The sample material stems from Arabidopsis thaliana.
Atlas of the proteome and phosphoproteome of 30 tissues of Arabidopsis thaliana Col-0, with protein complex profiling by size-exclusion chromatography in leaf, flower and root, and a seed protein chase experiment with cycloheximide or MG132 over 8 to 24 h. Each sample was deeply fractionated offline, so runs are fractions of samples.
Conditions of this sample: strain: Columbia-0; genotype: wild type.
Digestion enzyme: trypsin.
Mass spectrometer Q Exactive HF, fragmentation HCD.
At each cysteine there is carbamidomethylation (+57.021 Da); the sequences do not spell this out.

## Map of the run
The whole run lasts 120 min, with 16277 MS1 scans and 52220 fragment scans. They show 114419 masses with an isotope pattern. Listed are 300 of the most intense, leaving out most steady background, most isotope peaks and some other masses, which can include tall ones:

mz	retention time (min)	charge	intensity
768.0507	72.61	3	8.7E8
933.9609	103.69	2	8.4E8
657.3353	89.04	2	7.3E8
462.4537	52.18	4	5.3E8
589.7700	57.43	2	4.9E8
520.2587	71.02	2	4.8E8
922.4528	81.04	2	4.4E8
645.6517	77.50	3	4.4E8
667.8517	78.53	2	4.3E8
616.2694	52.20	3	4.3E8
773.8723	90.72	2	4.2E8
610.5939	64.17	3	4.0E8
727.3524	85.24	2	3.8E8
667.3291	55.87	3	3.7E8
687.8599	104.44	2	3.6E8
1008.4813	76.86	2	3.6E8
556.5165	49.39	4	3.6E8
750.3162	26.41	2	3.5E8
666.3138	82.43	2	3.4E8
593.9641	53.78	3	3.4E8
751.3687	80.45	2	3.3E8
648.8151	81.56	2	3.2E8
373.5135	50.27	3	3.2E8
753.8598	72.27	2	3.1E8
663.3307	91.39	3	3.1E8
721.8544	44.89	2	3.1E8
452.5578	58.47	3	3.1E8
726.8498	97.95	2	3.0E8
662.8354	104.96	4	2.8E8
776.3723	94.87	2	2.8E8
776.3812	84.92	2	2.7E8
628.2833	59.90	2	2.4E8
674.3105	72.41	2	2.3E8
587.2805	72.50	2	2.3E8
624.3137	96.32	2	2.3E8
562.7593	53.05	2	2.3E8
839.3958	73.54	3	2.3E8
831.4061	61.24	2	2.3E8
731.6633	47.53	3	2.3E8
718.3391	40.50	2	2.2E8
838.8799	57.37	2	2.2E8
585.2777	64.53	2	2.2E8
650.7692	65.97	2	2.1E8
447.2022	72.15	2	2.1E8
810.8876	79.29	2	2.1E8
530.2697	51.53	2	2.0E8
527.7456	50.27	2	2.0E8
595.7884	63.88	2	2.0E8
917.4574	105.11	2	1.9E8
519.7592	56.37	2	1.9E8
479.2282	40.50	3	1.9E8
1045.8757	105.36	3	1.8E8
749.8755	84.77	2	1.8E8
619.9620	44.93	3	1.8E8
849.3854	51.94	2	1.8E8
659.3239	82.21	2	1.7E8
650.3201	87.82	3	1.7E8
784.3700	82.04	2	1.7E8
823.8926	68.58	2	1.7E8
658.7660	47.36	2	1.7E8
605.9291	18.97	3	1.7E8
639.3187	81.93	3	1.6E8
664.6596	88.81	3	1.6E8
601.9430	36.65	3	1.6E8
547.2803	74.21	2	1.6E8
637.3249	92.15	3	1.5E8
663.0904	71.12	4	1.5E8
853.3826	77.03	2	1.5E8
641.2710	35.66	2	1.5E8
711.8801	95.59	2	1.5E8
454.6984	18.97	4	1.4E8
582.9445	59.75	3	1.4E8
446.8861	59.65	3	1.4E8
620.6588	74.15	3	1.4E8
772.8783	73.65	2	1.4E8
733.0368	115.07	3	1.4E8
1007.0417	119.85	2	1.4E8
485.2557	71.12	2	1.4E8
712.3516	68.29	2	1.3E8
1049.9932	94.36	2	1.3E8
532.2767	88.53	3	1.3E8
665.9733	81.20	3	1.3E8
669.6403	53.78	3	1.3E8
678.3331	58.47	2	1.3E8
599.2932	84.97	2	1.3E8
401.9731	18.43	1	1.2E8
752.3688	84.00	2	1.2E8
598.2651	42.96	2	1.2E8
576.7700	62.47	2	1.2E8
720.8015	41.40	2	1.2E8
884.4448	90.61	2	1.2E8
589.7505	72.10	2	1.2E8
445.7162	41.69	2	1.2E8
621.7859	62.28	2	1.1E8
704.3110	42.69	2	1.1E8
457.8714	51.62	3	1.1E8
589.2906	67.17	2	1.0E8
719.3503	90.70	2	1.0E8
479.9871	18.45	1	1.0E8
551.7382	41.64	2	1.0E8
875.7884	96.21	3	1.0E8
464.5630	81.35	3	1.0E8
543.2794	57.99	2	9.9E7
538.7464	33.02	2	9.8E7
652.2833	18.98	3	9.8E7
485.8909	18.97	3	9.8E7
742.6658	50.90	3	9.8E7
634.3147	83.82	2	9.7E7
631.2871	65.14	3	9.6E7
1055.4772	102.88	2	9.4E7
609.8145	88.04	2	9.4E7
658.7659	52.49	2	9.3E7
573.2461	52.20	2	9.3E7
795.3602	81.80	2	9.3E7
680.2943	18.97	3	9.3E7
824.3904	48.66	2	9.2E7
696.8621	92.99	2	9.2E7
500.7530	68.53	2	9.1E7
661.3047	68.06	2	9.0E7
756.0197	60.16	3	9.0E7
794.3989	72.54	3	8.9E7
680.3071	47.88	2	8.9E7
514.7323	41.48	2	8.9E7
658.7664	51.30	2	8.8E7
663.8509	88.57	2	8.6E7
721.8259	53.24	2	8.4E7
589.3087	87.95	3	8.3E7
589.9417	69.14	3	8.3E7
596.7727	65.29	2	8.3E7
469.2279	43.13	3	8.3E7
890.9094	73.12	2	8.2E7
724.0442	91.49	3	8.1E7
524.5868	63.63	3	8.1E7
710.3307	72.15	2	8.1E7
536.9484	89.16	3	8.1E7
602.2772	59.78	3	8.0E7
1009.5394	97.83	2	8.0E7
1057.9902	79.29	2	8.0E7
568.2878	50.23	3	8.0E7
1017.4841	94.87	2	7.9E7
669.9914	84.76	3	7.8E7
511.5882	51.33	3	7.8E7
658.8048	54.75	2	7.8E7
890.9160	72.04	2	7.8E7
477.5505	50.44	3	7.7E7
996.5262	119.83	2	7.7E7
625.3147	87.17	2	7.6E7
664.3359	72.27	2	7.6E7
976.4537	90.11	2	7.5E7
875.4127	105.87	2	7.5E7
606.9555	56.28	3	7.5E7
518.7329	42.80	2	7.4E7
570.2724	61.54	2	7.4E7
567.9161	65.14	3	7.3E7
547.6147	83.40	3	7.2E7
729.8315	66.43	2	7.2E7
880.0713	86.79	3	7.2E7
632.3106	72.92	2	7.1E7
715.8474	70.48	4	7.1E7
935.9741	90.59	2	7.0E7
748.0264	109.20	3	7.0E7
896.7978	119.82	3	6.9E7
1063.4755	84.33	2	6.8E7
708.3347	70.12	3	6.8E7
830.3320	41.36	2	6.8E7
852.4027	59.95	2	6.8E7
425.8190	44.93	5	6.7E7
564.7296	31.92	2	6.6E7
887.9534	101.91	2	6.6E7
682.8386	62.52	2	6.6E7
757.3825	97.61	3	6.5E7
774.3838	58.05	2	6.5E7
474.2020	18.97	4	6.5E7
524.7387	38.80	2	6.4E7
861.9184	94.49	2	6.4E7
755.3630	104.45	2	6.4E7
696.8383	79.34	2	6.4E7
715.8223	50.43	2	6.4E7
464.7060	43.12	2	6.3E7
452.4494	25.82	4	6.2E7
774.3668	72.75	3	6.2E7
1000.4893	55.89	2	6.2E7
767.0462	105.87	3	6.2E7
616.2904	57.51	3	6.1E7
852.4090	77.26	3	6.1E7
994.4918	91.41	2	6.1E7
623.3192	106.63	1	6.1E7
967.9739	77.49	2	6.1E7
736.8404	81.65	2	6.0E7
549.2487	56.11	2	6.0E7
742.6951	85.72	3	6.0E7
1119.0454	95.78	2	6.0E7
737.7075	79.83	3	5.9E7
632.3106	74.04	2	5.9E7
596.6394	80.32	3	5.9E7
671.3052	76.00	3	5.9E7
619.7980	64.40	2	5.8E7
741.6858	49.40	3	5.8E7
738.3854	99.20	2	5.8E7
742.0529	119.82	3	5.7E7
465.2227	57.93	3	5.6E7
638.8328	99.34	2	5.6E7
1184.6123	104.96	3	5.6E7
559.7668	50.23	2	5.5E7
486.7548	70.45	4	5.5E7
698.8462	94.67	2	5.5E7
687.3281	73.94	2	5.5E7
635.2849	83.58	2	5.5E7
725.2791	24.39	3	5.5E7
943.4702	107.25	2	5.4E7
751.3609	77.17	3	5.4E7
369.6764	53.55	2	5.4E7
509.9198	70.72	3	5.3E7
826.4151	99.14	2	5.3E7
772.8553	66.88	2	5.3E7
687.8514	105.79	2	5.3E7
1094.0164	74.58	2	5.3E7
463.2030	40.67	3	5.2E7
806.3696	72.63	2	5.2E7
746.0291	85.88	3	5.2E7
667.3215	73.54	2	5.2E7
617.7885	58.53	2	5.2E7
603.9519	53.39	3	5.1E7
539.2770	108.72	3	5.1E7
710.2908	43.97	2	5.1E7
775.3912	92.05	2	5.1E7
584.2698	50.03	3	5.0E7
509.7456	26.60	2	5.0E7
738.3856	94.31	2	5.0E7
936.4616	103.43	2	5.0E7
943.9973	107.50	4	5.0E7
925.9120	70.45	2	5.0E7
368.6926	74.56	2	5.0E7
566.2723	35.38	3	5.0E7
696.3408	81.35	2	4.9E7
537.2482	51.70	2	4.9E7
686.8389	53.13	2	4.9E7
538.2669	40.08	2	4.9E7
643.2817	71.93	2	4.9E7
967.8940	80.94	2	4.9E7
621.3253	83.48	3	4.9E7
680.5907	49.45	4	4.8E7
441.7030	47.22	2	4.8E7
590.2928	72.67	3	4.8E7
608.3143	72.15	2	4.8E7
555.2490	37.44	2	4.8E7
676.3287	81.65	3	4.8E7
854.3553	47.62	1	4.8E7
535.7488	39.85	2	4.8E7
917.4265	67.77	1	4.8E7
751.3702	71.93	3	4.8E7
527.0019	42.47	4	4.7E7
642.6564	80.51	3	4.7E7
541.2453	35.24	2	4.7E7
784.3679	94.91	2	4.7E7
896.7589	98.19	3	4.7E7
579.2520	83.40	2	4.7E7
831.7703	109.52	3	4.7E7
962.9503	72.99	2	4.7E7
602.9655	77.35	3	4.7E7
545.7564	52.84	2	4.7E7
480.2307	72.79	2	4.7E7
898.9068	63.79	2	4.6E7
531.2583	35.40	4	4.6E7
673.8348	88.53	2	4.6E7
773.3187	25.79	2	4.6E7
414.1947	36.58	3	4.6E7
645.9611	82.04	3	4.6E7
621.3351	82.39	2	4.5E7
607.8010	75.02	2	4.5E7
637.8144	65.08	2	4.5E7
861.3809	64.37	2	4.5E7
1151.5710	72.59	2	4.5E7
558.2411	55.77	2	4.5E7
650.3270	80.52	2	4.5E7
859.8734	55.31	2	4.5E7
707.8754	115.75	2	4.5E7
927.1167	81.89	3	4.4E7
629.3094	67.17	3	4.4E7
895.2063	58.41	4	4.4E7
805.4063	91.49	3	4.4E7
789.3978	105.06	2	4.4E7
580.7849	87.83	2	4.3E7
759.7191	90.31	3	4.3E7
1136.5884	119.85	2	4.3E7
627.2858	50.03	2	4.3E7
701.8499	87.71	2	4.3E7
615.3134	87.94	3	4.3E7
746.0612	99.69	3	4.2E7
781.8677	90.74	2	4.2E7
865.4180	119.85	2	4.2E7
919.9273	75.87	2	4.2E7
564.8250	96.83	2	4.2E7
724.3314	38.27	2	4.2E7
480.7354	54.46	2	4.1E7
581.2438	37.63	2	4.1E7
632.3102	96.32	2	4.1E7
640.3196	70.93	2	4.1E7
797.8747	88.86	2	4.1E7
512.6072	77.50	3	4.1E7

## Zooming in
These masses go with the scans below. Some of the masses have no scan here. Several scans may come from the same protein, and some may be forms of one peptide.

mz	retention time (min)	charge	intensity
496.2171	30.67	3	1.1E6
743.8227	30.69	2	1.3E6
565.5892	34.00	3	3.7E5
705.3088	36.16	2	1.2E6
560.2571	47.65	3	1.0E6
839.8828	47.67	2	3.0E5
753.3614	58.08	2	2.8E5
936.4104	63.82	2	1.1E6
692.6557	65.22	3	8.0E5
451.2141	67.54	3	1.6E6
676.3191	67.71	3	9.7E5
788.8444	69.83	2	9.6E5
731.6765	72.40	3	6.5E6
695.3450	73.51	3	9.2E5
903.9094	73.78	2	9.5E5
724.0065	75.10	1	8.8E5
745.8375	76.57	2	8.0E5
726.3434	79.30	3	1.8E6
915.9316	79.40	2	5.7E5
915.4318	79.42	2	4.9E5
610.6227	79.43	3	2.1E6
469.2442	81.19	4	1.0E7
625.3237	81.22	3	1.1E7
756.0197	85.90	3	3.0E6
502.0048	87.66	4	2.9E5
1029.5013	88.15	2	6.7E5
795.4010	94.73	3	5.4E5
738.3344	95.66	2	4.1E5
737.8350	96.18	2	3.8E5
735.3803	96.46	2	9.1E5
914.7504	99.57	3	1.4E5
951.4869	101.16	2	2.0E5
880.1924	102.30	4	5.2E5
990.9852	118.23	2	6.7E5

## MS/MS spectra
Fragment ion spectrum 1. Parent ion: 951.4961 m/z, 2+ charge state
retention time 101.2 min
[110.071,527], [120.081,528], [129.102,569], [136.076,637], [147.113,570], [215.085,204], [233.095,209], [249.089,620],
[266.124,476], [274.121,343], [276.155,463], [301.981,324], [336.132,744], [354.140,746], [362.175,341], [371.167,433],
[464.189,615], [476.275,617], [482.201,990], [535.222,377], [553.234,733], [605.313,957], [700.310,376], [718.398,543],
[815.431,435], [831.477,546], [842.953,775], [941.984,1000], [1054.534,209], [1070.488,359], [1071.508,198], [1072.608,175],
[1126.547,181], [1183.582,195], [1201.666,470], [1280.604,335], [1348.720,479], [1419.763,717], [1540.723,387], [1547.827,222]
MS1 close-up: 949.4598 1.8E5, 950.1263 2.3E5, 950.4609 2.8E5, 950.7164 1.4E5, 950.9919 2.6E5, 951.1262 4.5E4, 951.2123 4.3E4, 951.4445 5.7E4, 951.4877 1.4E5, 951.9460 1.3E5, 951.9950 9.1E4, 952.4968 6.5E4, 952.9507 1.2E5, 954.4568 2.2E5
Possible sequences: unidentified

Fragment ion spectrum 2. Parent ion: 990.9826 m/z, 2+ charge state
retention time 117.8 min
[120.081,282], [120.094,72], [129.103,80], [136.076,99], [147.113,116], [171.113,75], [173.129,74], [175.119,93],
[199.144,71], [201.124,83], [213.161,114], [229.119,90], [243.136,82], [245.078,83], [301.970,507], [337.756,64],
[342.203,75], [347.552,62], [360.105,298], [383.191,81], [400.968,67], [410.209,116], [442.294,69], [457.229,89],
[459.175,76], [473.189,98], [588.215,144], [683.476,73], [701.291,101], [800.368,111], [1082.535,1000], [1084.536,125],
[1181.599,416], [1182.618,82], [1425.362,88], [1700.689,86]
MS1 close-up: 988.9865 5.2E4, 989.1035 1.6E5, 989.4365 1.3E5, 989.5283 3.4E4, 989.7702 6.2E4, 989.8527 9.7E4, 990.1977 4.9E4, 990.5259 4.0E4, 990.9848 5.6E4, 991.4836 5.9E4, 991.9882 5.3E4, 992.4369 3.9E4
Possible sequences:
  DEDIDLVVPPVFSFCTK, 99%
From: Serine/threonine-protein phosphatase (AT9943_LOCUS11533, A0A7G2EP35)
Identified fragments:
120.08: imm. F
129.10: y1-H2O
147.11: y1
199.14: internal VV
201.12: internal DI-CO
213.16: internal LV
229.12: internal DI
245.08: b2
342.20: internal IDL
360.11: b3
457.23: internal DIDL
473.19: b4
588.22: b5
701.29: b6
800.37: b7
1082.54: y9
1181.60: y10

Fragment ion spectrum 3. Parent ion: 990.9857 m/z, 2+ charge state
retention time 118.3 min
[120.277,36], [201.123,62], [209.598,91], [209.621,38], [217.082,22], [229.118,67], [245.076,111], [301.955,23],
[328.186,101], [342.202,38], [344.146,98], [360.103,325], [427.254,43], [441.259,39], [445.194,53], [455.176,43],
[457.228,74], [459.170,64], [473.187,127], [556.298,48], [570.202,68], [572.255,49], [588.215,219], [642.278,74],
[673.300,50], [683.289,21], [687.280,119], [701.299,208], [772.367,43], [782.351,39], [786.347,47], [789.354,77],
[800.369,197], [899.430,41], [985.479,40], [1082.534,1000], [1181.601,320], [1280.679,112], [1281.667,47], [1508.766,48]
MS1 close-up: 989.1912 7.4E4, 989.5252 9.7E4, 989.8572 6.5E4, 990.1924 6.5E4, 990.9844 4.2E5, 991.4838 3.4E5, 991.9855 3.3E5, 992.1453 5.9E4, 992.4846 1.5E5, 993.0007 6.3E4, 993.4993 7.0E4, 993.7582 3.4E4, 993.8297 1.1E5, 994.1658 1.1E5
The same precursor as scan 2. Recurring here: that scan's b2, b3, b4, b5, b6, b7, y9 and y10.
Possible sequences:
  DEDIDLVVPPVFSFCTK, 99%
From: Serine/threonine-protein phosphatase (AT9943_LOCUS11533, A0A7G2EP35)
Identified fragments:
201.12: internal DI-CO
217.08: a2
229.12: internal DI
245.08: b2
328.19: internal DLV
342.20: internal IDL
344.15: internal DID
360.10: b3
427.25: internal DLVV
445.19: a4
455.18: b4-H2O
457.23: internal DIDL
473.19: b4
570.20: b5-H2O
588.22: b5
673.30: a6
683.29: b6-H2O
701.30: b6
772.37: a7
782.35: b7-H2O
789.35: y6
800.37: b7
899.43: b8
985.48: y8
1082.53: y9
1181.60: y10
1280.68: y11

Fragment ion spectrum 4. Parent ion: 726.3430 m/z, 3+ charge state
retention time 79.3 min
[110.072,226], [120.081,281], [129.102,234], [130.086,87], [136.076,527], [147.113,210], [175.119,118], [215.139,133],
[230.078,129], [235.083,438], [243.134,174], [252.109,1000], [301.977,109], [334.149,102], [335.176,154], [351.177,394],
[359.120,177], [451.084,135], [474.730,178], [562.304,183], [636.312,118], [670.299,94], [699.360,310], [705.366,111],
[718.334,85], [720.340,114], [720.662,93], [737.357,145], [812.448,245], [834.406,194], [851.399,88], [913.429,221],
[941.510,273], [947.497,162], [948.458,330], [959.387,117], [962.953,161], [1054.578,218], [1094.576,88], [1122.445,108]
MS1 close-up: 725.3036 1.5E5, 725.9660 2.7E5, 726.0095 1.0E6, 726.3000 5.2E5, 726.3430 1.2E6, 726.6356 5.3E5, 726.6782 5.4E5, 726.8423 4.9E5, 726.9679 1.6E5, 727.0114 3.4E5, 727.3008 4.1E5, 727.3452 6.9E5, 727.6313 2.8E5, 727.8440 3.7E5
Possible sequences:
  NHVGFDSDSYLELHNLGMK selected as M+1, 99%
From: Protein PHOX1 (PHOX1, F4IRM4)
Identified fragments:
110.07: imm. H
120.08: imm. F
129.10: y1-H2O
130.09: y1-NH3
136.08: imm. Y
147.11: y1
215.14: internal LE-CO
235.08: b2-NH3
243.13: internal LE
252.11: b2
334.15: b3-NH3
335.18: y3
351.18: b3
562.30: y5
670.30: b6
699.36: y6
720.34: prec-NH3+++
812.45: y7
913.43: y16++
959.39: b9
962.95: y17++
1054.58: y9
1122.45: b10

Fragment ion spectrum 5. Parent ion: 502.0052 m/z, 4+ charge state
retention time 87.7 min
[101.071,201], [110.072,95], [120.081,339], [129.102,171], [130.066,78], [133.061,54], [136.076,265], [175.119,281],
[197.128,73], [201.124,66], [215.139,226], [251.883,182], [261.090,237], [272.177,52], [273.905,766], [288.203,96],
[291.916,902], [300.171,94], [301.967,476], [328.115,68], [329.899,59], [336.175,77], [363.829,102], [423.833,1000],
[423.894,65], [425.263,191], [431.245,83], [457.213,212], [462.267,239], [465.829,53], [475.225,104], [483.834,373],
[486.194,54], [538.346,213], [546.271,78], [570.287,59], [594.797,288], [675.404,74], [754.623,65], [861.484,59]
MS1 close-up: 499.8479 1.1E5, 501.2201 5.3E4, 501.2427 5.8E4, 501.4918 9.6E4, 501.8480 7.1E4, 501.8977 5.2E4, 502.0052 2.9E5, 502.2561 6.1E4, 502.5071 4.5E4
Possible sequences:
  MELTITQPDDWHLHLR, 99%
From: Dihydroorotase, mitochondrial (PYR4, O04904)
Identified fragments:
101.07: imm. Q
110.07: imm. H
175.12: y1
261.09: b2
288.20: y2
328.12: internal PDD
425.26: y3
431.25: y6++
457.21: b4-H2O
475.23: b4
538.35: y4
546.27: y8++
594.80: y9++
675.40: y5
861.48: y6

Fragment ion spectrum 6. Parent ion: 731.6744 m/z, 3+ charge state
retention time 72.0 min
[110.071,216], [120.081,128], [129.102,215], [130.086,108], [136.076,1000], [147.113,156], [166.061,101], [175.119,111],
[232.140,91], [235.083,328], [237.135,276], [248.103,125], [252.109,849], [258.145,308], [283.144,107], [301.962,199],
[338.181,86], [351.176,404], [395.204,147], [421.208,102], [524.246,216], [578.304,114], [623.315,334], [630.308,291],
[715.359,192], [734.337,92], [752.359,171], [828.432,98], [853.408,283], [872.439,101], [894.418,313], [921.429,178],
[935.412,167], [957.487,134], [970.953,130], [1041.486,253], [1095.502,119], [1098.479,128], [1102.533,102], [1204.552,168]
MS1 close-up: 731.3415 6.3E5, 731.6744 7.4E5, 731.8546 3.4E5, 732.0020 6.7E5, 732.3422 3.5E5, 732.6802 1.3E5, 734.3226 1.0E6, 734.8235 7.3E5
Possible sequences:
  NHVGFDSDSYLELHNLGM[+15.9949]K selected as M+1, 90%
From: Protein PHOX1 (PHOX1, F4IRM4)
Identified fragments:
110.07: imm. H
120.08: imm. F
129.10: y1-H2O
130.09: y1-NH3
136.08: imm. Y
147.11: y1
235.08: b2-NH3
237.14: internal HV
252.11: b2
351.18: b3
578.30: y5
715.36: y6
828.43: y7
921.43: b16++
957.49: y8
970.95: y17++

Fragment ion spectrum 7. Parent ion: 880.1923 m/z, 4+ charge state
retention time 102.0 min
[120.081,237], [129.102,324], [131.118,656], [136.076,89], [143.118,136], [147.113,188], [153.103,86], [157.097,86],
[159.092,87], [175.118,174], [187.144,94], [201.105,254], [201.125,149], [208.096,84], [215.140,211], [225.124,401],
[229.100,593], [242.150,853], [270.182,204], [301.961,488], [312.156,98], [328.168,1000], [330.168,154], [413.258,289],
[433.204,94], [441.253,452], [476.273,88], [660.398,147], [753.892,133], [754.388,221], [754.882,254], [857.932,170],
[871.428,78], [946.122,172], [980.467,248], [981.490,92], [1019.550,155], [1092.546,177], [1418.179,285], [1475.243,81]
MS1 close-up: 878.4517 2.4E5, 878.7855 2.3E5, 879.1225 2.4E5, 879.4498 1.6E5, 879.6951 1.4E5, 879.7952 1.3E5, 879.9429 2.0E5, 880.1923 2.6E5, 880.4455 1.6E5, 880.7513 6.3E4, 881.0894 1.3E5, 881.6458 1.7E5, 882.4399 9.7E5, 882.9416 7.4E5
Possible sequences:
  LQPMVLPQSEFDHPEKGDALYAM[+15.9949]ELALSLEK selected as M+2, 45%
  LQPMVLPQ[+0.9840]SEFDHPEKGDALYAM[+15.9949]ELALSLEK selected as M+1, 5%
  LQPM[+15.9949]VLPQSEFDHPEKGDALYAMELALSLEK selected as M+2, 5%
From: Ferritin-3, chloroplastic (FER3, Q9LYN2), if the peptide is right
Identified fragments (top candidate):
120.08: imm. F
129.10: y1-H2O
136.08: imm. Y
147.11: y1
225.12: b2-NH3
242.15: b2
312.16: internal SLE-H2O
328.17: internal PMV
330.17: internal SLE
441.25: internal PMVL
476.27: y4
660.40: y6

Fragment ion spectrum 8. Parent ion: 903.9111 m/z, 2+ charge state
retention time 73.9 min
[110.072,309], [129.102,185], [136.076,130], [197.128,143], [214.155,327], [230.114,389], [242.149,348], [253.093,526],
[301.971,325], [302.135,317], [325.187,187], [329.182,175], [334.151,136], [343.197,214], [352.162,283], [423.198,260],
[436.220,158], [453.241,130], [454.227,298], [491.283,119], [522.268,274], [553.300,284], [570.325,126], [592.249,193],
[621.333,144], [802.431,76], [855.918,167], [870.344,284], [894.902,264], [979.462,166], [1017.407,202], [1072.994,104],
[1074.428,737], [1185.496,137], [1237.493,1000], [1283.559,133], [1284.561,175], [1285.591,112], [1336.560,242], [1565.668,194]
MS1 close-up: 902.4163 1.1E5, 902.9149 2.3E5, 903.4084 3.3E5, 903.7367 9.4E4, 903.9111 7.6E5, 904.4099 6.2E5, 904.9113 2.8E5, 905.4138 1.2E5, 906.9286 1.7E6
Possible sequences:
  QLTQVYGFYDECQR, 99%
From: Serine/threonine-protein phosphatase (AT9943_LOCUS11533, A0A7G2EP35) (or a close relative)
Identified fragments:
136.08: imm. Y
214.16: a2
230.11: internal TQ
242.15: b2
325.19: b3-H2O
329.18: internal TQV
343.20: b3
453.24: b4-H2O
454.23: b4-NH3
553.30: b5-NH3
570.33: b5
592.25: y4
870.34: y6
894.90: prec-H2O++
1017.41: y7
1074.43: y8
1237.49: y9
1336.56: y10
1565.67: y12
Probably co-isolated: HDVAVVSEAAFENCEK (2+, m/z 902.91): b2 253.09, b3 352.16, b4 423.20, b5 522.27, b6 621.33, y11 1283.56

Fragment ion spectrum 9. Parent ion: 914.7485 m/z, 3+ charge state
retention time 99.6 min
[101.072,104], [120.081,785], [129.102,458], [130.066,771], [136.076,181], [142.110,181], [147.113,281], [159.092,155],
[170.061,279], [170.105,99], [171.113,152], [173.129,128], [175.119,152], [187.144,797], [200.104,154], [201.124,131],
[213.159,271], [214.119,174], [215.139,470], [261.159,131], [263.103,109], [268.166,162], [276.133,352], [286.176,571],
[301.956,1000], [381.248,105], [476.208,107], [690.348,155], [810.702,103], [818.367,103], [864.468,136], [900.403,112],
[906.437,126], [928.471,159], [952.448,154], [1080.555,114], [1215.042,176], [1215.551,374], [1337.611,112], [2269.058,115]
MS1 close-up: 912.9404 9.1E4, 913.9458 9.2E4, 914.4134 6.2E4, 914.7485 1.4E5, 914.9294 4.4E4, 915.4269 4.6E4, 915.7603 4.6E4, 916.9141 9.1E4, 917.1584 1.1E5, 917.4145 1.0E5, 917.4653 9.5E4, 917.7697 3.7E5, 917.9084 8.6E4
Possible sequences: unknown

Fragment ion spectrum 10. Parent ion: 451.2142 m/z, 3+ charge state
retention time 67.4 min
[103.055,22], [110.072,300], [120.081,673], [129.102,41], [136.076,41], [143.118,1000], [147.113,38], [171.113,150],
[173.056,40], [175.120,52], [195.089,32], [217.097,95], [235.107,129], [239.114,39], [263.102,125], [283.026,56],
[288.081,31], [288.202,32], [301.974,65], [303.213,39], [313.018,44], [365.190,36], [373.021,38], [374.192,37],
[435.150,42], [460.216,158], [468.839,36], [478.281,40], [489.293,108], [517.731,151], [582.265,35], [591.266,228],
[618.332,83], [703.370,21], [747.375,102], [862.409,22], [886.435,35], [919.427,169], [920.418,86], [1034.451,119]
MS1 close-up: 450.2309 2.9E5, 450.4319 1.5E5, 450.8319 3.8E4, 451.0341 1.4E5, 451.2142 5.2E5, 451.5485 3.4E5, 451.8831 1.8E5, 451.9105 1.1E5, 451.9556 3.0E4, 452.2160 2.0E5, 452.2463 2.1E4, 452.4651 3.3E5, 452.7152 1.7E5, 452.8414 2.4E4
Possible sequences:
  GIFDGDEEWRK, 99%
From: Serine/threonine-protein phosphatase (AT9943_LOCUS11533, A0A7G2EP35)
Identified fragments:
120.08: imm. F
129.10: y1-H2O
143.12: a2
147.11: y1
171.11: b2
173.06: internal DG
235.11: internal FD-CO
263.10: internal FD
288.08: internal DGD
303.21: y2
365.19: y5-H2O++
374.19: y5++
435.15: internal FDGD
460.22: y7++
489.29: y3
517.73: y8++
582.27: y9-H2O++
591.27: y9++
618.33: y4
747.38: y5
862.41: y6
919.43: y7
1034.45: y8

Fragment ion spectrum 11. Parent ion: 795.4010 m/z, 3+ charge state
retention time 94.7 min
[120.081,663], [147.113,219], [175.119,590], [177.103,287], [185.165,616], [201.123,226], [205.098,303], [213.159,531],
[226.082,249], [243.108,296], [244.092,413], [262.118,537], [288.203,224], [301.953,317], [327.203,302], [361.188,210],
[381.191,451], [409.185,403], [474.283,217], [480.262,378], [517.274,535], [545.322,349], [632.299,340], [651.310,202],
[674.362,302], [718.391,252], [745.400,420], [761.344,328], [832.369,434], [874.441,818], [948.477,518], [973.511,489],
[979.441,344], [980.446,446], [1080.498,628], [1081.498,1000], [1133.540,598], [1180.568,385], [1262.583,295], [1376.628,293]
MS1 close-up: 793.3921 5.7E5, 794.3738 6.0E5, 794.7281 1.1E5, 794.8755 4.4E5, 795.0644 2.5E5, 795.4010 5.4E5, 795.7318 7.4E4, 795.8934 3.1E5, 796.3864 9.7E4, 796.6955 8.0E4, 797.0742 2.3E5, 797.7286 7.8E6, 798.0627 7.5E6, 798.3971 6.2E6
Possible sequences:
  QNMPLLVHGEVTDPSIDVFDR selected as M+2, 55%
From: Dihydroorotase, mitochondrial (PYR4, O04904), if the peptide is right
Identified fragments:
120.08: imm. F
175.12: y1
226.08: b2-NH3
243.11: b2
651.31: y5
948.48: y8
973.51: b9-NH3

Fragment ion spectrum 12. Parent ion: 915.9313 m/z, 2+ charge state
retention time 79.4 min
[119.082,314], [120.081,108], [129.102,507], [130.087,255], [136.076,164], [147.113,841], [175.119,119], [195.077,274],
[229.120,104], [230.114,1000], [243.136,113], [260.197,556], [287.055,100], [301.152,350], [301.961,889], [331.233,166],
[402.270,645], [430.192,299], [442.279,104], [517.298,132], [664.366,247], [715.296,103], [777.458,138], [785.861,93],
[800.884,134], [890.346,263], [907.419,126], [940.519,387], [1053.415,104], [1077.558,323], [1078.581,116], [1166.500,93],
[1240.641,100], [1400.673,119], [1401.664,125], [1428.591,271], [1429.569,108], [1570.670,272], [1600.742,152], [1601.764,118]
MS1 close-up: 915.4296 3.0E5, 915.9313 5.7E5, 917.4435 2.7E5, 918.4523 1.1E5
Possible sequences:
  TQAECYHYLFDAAIK selected as M+1, 99%
From: Probable bifunctional methylthioribulose-1-phosphate dehydratase/enolase-phosphatase E1 (At5g53850, Q9FN41)
Identified fragments:
120.08: imm. F
129.10: y1-H2O
130.09: y1-NH3
136.08: imm. Y
147.11: y1
230.11: b2
260.20: y2
301.15: b3
331.23: y3
402.27: y4
430.19: b4
517.30: y5
664.37: y6
777.46: y7
800.88: y13++
890.35: b7
940.52: y8
1053.42: b8
1077.56: y9
1166.50: b9
1240.64: y10
1400.67: y11
1428.59: b11
1570.67: b13
1600.74: y13

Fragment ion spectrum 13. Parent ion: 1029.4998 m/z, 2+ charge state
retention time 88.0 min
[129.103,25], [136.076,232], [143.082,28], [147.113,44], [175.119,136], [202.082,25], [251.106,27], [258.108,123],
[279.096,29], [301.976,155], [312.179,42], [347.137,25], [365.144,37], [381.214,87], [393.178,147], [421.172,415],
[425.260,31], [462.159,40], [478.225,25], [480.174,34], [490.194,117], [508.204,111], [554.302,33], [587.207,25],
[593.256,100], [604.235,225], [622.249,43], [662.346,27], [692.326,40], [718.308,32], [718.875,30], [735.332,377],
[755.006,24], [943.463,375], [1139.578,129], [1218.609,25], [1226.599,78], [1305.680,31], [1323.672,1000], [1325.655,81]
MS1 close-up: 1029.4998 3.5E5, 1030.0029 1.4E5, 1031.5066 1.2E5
Possible sequences:
  [+43.0058]-VDYSNLPSPVPYEELHR, 90%
From: Serine/threonine-protein phosphatase (AT9943_LOCUS11533, A0A7G2EP35)
Identified fragments:
136.08: imm. Y
143.08: b1
175.12: y1
202.08: internal SN
258.11: b2
279.10: internal DY
312.18: y2
347.14: internal YSN-H2O
365.14: internal YSN
381.21: internal PSPV
393.18: a3
421.17: b3
425.26: y3
480.17: internal DYSN
490.19: b4-H2O
508.20: b4
554.30: y4
604.24: b5-H2O
622.25: b5
662.35: y11++
718.31: b6-NH3
718.88: y12++
735.33: b6
943.46: y7
1139.58: y9
1323.67: y11

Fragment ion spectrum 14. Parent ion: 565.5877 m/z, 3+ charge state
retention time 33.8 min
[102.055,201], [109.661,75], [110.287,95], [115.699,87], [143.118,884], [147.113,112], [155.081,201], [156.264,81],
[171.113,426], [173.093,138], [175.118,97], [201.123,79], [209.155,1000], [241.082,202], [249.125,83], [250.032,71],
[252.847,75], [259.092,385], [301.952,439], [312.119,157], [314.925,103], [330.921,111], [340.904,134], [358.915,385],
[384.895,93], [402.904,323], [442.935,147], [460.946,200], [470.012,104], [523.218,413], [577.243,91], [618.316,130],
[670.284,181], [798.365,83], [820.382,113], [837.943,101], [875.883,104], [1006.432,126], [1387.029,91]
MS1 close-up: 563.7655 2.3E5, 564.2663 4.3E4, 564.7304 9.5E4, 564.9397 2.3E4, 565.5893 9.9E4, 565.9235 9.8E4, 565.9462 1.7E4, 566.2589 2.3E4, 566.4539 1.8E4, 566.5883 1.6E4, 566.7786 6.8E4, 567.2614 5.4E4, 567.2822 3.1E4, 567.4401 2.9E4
Possible sequences:
  AVEELM[+15.9949]GESDDAKER, 90%
From: UDP-glycosyltransferase 73C5 (UGT73C5, Q9ZQ94) (or a close relative)
Identified fragments:
102.06: imm. E
143.12: a2
171.11: b2
175.12: y1
577.24: y10++
618.32: y5
820.38: y7
1006.43: y9

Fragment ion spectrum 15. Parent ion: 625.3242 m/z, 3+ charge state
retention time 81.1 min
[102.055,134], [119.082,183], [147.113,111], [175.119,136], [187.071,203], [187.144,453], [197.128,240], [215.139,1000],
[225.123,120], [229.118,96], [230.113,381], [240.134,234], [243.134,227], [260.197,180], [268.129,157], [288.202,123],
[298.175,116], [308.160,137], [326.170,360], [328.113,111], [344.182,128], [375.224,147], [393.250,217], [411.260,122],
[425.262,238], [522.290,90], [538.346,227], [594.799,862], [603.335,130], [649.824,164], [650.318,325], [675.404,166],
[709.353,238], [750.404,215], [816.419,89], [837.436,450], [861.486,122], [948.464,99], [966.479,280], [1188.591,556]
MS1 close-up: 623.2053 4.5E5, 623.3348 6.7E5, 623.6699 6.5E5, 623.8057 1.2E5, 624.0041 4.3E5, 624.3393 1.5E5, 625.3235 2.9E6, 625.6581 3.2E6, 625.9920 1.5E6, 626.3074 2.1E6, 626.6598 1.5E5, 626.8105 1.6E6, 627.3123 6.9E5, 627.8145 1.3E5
Against scan 5, the neutral mass is about 131.04 Da lighter. Recurring here: scan 5's y1, y2, y3, y4, y5, y6 and y9++. Moved by the same mass: scan 5's b4 to 344.18 (b3 here).
Possible sequences:
  ELTITQPDDWHLHLR, 99%
From: Dihydroorotase, mitochondrial (PYR4, O04904)
Identified fragments:
102.06: a1
175.12: y1
215.14: a2
225.12: b2-H2O
230.11: internal TQ
243.13: b2
288.20: y2
326.17: b3-H2O
328.11: internal PDD
344.18: b3
425.26: y3
538.35: y4
594.80: y9++
649.82: y10-H2O++
650.32: y10-NH3++
675.40: y5
709.35: y11++
816.42: y13++
861.49: y6
1188.59: y9

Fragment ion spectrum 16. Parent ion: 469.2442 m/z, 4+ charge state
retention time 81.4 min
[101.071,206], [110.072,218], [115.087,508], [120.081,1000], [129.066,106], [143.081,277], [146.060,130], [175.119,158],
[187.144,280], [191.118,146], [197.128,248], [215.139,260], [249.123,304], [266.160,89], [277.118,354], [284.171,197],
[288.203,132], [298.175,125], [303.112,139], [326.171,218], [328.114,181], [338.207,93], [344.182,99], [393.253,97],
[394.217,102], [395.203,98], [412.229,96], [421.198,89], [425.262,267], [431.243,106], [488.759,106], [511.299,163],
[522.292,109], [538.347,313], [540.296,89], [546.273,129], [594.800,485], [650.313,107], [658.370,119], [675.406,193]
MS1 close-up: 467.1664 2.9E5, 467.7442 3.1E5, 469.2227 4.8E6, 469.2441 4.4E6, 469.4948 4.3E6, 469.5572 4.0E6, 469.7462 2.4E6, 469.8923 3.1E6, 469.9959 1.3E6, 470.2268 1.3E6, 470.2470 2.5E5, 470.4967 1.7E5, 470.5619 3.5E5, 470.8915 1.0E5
Same neutral mass as scan 15, in a different charge state and at about the same time. Recurring here: that scan's b3, y1, y2, y3, y4, y5 and y9++.
Possible sequences:
  ELTITQPDDWHLHLR, 99%
From: Dihydroorotase, mitochondrial (PYR4, O04904)
Identified fragments:
101.07: imm. Q
110.07: imm. H
175.12: y1
215.14: a2
288.20: y2
328.11: internal PDD
338.21: y5++
344.18: b3
425.26: y3
431.24: y6++
488.76: y7++
538.35: y4
546.27: y8++
594.80: y9++
650.31: y10-NH3++
675.41: y5

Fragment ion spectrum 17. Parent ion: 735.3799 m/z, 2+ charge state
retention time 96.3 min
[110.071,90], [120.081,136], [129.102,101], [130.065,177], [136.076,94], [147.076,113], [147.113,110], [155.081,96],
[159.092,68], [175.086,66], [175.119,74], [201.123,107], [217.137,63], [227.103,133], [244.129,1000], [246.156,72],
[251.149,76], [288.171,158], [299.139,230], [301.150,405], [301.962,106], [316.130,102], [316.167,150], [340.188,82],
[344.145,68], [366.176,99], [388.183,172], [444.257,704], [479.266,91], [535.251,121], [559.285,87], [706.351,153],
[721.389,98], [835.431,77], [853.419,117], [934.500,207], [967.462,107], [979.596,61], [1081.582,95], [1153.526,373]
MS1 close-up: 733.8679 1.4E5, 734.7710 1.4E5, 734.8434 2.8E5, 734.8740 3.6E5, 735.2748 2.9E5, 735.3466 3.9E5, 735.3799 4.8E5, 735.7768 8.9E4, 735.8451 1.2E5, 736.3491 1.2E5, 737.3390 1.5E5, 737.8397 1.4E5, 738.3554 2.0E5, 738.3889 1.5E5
Possible sequences:
  LHDILENVFSGPQ selected as M+1, 99%
From: Protein PHOX1 (PHOX1, F4IRM4)
Identified fragments:
110.07: imm. H
120.08: imm. F
147.08: y1
155.08: internal GP
227.10: y2-NH3
244.13: y2
251.15: b2
301.15: y3
366.18: b3
388.18: y4
479.27: b4
535.25: y5
721.39: b6
835.43: b7
934.50: b8

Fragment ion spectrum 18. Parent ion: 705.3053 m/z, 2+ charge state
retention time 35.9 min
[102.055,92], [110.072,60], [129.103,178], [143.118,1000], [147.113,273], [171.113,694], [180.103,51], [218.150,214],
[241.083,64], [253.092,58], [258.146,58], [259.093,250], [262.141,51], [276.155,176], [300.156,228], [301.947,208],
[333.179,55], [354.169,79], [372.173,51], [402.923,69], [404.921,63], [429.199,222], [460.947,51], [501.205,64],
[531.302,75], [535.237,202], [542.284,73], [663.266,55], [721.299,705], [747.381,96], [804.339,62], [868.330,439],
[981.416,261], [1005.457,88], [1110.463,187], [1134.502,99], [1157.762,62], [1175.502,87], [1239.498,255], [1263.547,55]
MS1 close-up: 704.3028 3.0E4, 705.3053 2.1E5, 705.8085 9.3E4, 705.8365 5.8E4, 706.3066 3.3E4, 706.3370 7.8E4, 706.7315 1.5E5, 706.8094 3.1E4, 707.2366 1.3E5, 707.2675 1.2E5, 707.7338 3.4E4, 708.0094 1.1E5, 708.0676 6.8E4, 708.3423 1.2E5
Relative to scan 14, the neutral mass is about 285.15 Da lighter. Shared peaks include that scan's b2. Shifted by that mass: that scan's y5 to 333.18 (y3 here), y7 to 535.24 (y5 here), y9 to 721.30 (y7 here).
Possible sequences:
  AVEELM[+15.9949]GESDDAK, 90%
From: UDP-glycosyltransferase 73C5 (UGT73C5, Q9ZQ94) (or a close relative)
Identified fragments:
102.06: imm. E
129.10: y1-H2O
143.12: a2
147.11: y1
171.11: b2
218.15: y2
241.08: internal EE-H2O
259.09: internal EE
300.16: b3
333.18: y3
429.20: b4
535.24: y5
542.28: b5
721.30: y7
804.34: y8-CH4SO
868.33: y8
981.42: y9
1110.46: y10
1175.50: y11-CH4SO
1239.50: y11

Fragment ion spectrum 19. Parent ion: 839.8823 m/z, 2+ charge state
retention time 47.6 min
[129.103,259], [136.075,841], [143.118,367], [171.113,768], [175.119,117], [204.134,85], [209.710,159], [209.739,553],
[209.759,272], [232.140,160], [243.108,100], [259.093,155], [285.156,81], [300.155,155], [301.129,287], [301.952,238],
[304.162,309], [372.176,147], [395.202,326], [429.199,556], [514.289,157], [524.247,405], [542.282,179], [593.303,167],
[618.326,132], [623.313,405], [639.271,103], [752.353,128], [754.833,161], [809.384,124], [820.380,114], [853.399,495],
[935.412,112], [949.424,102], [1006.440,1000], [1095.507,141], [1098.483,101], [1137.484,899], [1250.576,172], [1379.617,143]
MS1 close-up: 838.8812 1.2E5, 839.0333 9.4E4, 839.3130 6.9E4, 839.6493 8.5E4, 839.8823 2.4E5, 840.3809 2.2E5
Relative to scan 14, this peptide measures about 15.99 Da lighter. The peaks in common include that scan's b2, y1, y5, y7 and y9.
Possible sequences:
  AVEELMGESDDAKER, 99%
From: UDP-glycosyltransferase 73C5 (UGT73C5, Q9ZQ94) (or a close relative)
Identified fragments:
143.12: a2
171.11: b2
175.12: y1
259.09: internal EE
300.16: b3
304.16: y2
372.18: internal EEL
429.20: b4
514.29: a5
542.28: b5
618.33: y5
754.83: y13++
820.38: y7
949.42: y8
1006.44: y9
1137.48: y10
1250.58: y11
1379.62: y12

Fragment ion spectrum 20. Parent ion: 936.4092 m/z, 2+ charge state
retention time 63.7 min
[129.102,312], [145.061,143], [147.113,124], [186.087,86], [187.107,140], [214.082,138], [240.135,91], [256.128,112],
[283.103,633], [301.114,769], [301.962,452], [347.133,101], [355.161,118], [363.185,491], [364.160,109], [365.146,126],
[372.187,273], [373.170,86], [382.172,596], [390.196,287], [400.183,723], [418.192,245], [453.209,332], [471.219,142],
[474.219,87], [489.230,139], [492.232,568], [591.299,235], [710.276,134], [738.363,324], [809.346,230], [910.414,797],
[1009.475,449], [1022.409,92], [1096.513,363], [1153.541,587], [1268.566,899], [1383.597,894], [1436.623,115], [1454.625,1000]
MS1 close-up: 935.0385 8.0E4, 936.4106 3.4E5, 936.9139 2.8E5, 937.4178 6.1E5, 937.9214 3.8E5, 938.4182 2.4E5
Possible sequences:
  GSSSVADN[+0.9840]GSVGDFVESEK, 99%
From: Protein PHOX1 (PHOX1, F4IRM4)
Identified fragments:
129.10: y1-H2O
145.06: b2
147.11: y1
187.11: internal SV
214.08: b3-H2O
301.11: b4-H2O
363.19: y3
373.17: internal SVAD
390.20: a5
400.18: b5-H2O
418.19: b5
471.22: b6-H2O
474.22: y4-H2O
489.23: b6
492.23: y4
591.30: y5
738.36: y6
910.41: y8
1009.48: y9
1096.51: y10
1153.54: y11
1268.57: y12
1383.60: y13
1436.62: y14-H2O
1454.63: y14

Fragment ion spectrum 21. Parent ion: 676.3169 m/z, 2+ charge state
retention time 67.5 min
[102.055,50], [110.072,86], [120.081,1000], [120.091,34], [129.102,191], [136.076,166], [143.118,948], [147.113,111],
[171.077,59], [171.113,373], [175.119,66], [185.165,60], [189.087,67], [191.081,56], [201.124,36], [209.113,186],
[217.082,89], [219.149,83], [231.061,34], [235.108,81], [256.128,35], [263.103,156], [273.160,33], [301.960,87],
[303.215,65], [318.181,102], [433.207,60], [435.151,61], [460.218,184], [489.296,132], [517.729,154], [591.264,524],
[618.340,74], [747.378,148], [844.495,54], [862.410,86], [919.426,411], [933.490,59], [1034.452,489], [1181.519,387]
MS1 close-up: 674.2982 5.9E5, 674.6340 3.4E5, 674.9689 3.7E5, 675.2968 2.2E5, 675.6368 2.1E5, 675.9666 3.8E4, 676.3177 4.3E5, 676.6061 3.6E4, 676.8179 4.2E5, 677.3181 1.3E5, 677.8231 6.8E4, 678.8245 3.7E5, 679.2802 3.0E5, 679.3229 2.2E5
The same neutral mass as scan 10, in a different charge state and at about the same time. Shared peaks include scan 10's y4, y5, y6, y7, y7++, y8, y8++ and y9++.
Possible sequences:
  GIFDGDEEWRK, 99%
From: Serine/threonine-protein phosphatase (AT9943_LOCUS11533, A0A7G2EP35)
Identified fragments:
102.06: imm. E
120.08: imm. F
129.10: y1-H2O
143.12: a2
147.11: y1
171.11: b2
235.11: internal FD-CO
263.10: internal FD
303.22: y2
318.18: b3
433.21: b4
435.15: internal FDGD
460.22: y7++
489.30: y3
517.73: y8++
591.26: y9++
618.34: y4
747.38: y5
862.41: y6
919.43: y7
1034.45: y8
1181.52: y9

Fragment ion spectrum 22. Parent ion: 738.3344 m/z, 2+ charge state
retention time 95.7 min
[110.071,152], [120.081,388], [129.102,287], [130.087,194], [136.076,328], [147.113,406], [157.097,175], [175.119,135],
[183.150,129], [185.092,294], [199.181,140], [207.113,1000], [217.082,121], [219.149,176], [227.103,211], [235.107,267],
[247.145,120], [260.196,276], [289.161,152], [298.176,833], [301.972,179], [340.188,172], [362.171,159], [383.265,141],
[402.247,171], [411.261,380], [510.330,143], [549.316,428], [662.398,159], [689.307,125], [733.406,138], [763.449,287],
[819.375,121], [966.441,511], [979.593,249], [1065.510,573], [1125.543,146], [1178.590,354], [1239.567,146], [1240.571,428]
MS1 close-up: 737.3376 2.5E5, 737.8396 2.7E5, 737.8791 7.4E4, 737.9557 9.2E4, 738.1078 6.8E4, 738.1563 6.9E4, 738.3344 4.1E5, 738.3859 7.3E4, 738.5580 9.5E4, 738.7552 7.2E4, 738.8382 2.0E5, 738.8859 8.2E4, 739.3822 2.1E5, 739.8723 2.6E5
Possible sequences:
  SFDDDMTIFINR selected as M+2, 90%
From: Protein PHOX1 (PHOX1, F4IRM4)
Identified fragments:
120.08: imm. F
175.12: y1
207.11: a2
235.11: b2
289.16: y2
402.25: y3
549.32: y4
662.40: y5
763.45: y6
1239.57: y10
1240.57: y10 M+1

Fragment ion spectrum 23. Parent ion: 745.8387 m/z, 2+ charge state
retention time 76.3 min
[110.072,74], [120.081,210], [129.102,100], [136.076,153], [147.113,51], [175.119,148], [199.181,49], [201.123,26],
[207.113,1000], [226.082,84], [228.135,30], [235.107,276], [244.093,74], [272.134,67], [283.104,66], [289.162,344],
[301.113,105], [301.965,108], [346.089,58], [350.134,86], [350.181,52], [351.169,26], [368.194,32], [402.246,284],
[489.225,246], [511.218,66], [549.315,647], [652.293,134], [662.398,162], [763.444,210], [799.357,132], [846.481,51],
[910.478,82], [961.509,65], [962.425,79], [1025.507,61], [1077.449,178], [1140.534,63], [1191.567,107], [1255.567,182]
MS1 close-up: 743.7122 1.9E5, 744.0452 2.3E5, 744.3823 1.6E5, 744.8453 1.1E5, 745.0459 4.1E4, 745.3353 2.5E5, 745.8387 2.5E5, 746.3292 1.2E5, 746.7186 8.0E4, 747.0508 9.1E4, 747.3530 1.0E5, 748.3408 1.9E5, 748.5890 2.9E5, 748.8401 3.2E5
Possible sequences:
  SFDDDM[+15.9949]TIFINR selected as M+1, 99%
From: Protein PHOX1 (PHOX1, F4IRM4)
Identified fragments:
120.08: imm. F
175.12: y1
207.11: a2
228.14: internal IN
235.11: b2
272.13: y2-NH3
289.16: y2
346.09: internal DDD
350.13: b3
402.25: y3
549.32: y4
662.40: y5
763.44: y6
846.48: y7-CH4SO
910.48: y7
961.51: y8-CH4SO
1025.51: y8
1140.53: y9
1191.57: y10-CH4SO
1255.57: y10

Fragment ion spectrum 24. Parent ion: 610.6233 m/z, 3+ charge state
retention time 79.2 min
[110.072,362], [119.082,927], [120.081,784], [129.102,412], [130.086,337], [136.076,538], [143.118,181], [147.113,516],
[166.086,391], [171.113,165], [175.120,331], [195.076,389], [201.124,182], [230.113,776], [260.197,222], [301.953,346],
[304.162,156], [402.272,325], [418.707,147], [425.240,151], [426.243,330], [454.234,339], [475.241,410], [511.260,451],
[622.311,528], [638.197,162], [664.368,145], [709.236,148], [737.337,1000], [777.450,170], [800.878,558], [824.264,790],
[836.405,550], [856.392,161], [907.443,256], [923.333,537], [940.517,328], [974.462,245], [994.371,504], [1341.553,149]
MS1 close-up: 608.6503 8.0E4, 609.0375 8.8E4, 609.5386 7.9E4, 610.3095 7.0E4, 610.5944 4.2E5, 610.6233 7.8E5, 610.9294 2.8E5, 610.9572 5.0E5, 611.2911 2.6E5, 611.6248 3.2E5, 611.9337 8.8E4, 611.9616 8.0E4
Possible sequences:
  TQAECYHYLFDAAIK, 99%
From: Probable bifunctional methylthioribulose-1-phosphate dehydratase/enolase-phosphatase E1 (At5g53850, Q9FN41)
Identified fragments:
110.07: imm. H
120.08: imm. F
129.10: y1-H2O
130.09: y1-NH3
136.08: imm. Y
147.11: y1
230.11: b2
260.20: y2
402.27: y4
664.37: y6
777.45: y7
800.88: y13++
856.39: y14-NH3++
940.52: y8

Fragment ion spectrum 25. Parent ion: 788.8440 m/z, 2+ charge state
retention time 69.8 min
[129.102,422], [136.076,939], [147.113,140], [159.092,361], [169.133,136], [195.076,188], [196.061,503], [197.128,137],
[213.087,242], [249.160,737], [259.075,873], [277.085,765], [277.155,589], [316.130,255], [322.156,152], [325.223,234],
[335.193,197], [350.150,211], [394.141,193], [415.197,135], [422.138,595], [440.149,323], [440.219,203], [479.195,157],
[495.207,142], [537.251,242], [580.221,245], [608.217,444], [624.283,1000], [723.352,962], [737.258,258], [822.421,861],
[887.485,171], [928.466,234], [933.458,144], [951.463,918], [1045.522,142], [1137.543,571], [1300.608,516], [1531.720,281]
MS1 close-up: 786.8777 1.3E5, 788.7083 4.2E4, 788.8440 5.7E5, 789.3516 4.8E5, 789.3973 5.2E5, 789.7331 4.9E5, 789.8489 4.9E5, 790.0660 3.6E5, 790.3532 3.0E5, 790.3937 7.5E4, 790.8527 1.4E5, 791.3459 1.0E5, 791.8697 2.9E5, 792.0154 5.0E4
Possible sequences:
  EM[+15.9949]YWEVVSSDTSK, 99%
From: Serine/threonine-protein phosphatase (AT9943_LOCUS11533, A0A7G2EP35)
Identified fragments:
129.10: y1-H2O
136.08: imm. Y
147.11: y1
159.09: imm. W
213.09: b2-CH4SO
259.08: b2-H2O
277.09: b2
316.13: internal WE
322.16: internal YW-CO
335.19: y3
350.15: internal YW
415.20: internal WEV
422.14: b3-H2O
440.15: b3
479.20: internal YWE
537.25: y5
608.22: b4-H2O
624.28: y6
723.35: y7
737.26: b5-H2O
822.42: y8
933.46: y9-H2O
951.46: y9
1137.54: y10
1300.61: y11

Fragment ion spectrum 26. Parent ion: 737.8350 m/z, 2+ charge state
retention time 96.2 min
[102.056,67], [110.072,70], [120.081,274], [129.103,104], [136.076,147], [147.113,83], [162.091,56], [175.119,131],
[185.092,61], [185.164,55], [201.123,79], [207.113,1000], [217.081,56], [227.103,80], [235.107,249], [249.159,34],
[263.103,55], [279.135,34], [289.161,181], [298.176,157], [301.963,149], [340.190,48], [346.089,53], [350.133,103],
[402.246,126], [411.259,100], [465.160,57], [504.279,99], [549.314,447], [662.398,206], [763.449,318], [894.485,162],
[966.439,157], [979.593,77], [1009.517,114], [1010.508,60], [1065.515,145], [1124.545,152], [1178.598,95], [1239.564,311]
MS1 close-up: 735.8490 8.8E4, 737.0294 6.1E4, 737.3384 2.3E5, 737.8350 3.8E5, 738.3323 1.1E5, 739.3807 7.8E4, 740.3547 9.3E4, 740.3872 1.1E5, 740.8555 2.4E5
Possible sequences:
  SFDDDMTIFINR selected as M+1, 99%
From: Protein PHOX1 (PHOX1, F4IRM4)
Identified fragments:
120.08: imm. F
175.12: y1
207.11: a2
235.11: b2
263.10: internal FD
289.16: y2
346.09: internal DDD
350.13: b3
402.25: y3
465.16: b4
549.31: y4
662.40: y5
763.45: y6
894.49: y7
1009.52: y8
1124.55: y9
1239.56: y10

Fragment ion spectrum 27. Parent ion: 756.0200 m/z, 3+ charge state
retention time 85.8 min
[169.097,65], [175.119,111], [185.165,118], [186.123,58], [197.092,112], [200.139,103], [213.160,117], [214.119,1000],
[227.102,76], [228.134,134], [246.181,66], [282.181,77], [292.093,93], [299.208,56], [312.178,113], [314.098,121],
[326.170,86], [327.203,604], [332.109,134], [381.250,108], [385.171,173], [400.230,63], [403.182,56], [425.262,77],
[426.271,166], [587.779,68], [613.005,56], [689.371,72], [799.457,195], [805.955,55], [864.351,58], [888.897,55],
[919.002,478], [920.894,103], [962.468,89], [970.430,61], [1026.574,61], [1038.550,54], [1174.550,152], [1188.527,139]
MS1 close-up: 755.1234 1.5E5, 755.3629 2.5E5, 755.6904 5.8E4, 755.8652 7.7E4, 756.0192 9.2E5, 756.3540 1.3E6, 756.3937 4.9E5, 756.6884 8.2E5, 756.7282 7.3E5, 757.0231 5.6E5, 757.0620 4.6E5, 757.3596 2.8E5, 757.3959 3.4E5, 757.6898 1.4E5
Possible sequences: no peptide assigned

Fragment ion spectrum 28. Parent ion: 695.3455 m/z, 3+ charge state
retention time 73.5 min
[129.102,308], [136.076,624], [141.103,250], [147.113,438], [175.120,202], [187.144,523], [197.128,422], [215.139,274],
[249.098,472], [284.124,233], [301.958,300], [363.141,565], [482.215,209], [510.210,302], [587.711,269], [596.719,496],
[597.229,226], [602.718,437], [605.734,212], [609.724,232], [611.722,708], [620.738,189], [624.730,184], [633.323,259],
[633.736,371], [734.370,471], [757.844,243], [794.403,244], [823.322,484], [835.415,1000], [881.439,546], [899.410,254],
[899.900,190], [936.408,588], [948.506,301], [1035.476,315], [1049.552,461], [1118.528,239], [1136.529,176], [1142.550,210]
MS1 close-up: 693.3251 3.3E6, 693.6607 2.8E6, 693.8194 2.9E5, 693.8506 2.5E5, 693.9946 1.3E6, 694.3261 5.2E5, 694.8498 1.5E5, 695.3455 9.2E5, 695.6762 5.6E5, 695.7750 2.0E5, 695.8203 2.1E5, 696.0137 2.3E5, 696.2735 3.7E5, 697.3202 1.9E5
Possible sequences:
  YRDSEGDLVTITTTDELR, 90%
From: Protein PHOX1 (PHOX1, F4IRM4)
Identified fragments:
136.08: imm. Y
175.12: y1
633.32: y5
734.37: y6
823.32: b7
835.42: y7
936.41: b8
948.51: y8
1035.48: b9
1049.55: y9
1118.53: b10-H2O
1136.53: b10

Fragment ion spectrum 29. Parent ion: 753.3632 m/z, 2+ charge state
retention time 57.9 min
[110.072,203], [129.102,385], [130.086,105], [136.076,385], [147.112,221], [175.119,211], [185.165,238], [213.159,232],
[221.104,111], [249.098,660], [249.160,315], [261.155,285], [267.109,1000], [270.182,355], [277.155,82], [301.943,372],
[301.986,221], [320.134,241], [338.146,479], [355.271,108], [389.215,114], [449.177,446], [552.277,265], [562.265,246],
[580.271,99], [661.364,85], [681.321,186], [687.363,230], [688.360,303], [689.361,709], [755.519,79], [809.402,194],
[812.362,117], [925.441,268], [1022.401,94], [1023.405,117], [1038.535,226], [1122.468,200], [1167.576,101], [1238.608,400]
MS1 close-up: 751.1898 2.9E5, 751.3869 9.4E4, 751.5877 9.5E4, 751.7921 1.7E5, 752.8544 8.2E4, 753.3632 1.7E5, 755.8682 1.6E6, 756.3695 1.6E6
Possible sequences:
  EHAELLMEYQNK selected as M+1, 99%
From: Ferritin-3, chloroplastic (FER3, Q9LYN2)
Identified fragments:
110.07: imm. H
129.10: y1-H2O
130.09: y1-NH3
136.08: imm. Y
147.11: y1
249.10: b2-H2O
261.16: y2
267.11: b2
320.13: b3-H2O
338.15: b3
389.22: y3
449.18: b4-H2O
552.28: y4
562.27: b5-H2O
580.27: b5
681.32: y5
812.36: y6
925.44: y7
1038.54: y8
1167.58: y9
1238.61: y10

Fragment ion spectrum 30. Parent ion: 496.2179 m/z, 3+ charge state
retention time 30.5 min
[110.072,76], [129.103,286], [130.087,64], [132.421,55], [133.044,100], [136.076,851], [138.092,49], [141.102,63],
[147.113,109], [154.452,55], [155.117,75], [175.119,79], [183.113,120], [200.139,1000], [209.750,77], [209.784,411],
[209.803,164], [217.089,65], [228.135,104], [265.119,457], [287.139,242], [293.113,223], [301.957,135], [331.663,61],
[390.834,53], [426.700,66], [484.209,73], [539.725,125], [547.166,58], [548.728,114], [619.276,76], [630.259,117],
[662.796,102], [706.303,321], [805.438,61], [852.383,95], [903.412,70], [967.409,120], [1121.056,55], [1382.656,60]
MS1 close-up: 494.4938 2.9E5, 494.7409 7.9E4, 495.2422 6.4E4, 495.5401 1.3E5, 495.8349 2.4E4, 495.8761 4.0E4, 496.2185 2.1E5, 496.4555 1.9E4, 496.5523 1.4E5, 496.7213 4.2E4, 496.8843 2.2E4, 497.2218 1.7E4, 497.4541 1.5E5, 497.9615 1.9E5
Possible sequences:
  NLYEDGDEEM[+15.9949]KK, 90%
From: Calcyclin-binding protein (At1g30070, F4I4Q9)
Identified fragments:
129.10: y1-H2O
130.09: y1-NH3
136.08: imm. Y
147.11: y1
200.14: a2
228.14: b2
265.12: internal YE-CO
293.11: internal YE
331.66: y5-H2O++
484.21: y8++
539.73: y9-H2O++
548.73: y9++
630.26: y10++
852.38: y7
903.41: y8-CH4SO
967.41: y8

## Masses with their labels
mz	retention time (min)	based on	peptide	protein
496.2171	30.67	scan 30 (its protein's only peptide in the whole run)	NLYEDGDEEM[+15.9949]KK	Calcyclin-binding protein (F4I4Q9) (rests on one peptide)
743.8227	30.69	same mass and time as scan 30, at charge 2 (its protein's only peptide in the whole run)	NLYEDGDEEM[+15.9949]KK	Calcyclin-binding protein (F4I4Q9) (rests on one peptide)
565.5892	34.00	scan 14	AVEELM[+15.9949]GESDDAKER	UGT73C5 (or a close relative)
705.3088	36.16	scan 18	AVEELM[+15.9949]GESDDAK	UGT73C5 (or a close relative)
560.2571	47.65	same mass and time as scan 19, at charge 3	AVEELMGESDDAKER	UGT73C5 (or a close relative)
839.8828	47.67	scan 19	AVEELMGESDDAKER	UGT73C5 (or a close relative)
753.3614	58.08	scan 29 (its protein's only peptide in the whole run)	EHAELLMEYQNK selected as M+1	FER3 (rests on one peptide)
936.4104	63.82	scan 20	GSSSVADN[+0.9840]GSVGDFVESEK	PHOX1
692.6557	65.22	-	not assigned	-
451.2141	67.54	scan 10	GIFDGDEEWRK	Serine/threonine-protein phosphatase (A0A7G2EP35)
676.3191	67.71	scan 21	GIFDGDEEWRK	Serine/threonine-protein phosphatase (A0A7G2EP35)
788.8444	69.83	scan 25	EM[+15.9949]YWEVVSSDTSK	Serine/threonine-protein phosphatase (A0A7G2EP35)
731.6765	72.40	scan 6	NHVGFDSDSYLELHNLGM[+15.9949]K selected as M+1	PHOX1
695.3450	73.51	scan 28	YRDSEGDLVTITTTDELR	PHOX1
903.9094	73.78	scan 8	QLTQVYGFYDECQR	Serine/threonine-protein phosphatase (A0A7G2EP35) (or a close relative)
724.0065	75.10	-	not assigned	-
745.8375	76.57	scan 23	SFDDDM[+15.9949]TIFINR selected as M+1	PHOX1
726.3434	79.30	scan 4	NHVGFDSDSYLELHNLGMK selected as M+1	PHOX1
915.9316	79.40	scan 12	TQAECYHYLFDAAIK selected as M+1	At5g53850
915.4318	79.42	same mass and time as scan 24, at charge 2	TQAECYHYLFDAAIK	At5g53850
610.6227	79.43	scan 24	TQAECYHYLFDAAIK	At5g53850
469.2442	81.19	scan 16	ELTITQPDDWHLHLR	PYR4
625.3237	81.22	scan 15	ELTITQPDDWHLHLR	PYR4
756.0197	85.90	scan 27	not assigned	-
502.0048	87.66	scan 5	MELTITQPDDWHLHLR	PYR4
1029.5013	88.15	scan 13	[+43.0058]-VDYSNLPSPVPYEELHR	Serine/threonine-protein phosphatase (A0A7G2EP35)
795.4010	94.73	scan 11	QNMPLLVHGEVTDPSIDVFDR selected as M+2 (uncertain)	PYR4, if the peptide is right
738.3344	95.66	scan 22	SFDDDMTIFINR selected as M+2	PHOX1
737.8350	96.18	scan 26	SFDDDMTIFINR selected as M+1	PHOX1
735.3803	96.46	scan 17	LHDILENVFSGPQ selected as M+1	PHOX1
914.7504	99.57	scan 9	not assigned	-
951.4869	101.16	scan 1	not assigned	-
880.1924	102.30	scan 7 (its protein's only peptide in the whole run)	LQPMVLPQSEFDHPEKGDALYAM[+15.9949]ELALSLEK selected as M+2 (only a guess)	FER3, if the peptide is right (rests on one peptide)
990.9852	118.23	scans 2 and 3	DEDIDLVVPPVFSFCTK	Serine/threonine-protein phosphatase (A0A7G2EP35)

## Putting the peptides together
- Scans 2, 3, 8, 10, 13, 21 and 25: 5 peptides of Serine/threonine-protein phosphatase (AT9943_LOCUS11533, A0A7G2EP35). These scans cover residues 97-110, 557-567, 686-702, 714-726 and 871-887 of its 1150 residues. 1 of the peptides could also come from a close relative.
- Scans 4, 6, 17, 20, 22, 23, 26 and 28: 5 peptides of Protein PHOX1 (PHOX1, F4IRM4). These scans cover residues 40-51, 323-340, 382-400, 418-436 and 733-745 of its 745 residues.
- Scans 5, 15 and 16: 2 peptides of Dihydroorotase, mitochondrial (PYR4, O04904). These scans cover residues 33-48 of its 377 residues. Scan 11 may belong here too.
- Scans 14, 18 and 19: 2 peptides of UDP-glycosyltransferase 73C5 (UGT73C5, Q9ZQ94). These scans cover residues 441-455 of its 495 residues. Each could also come from a close relative.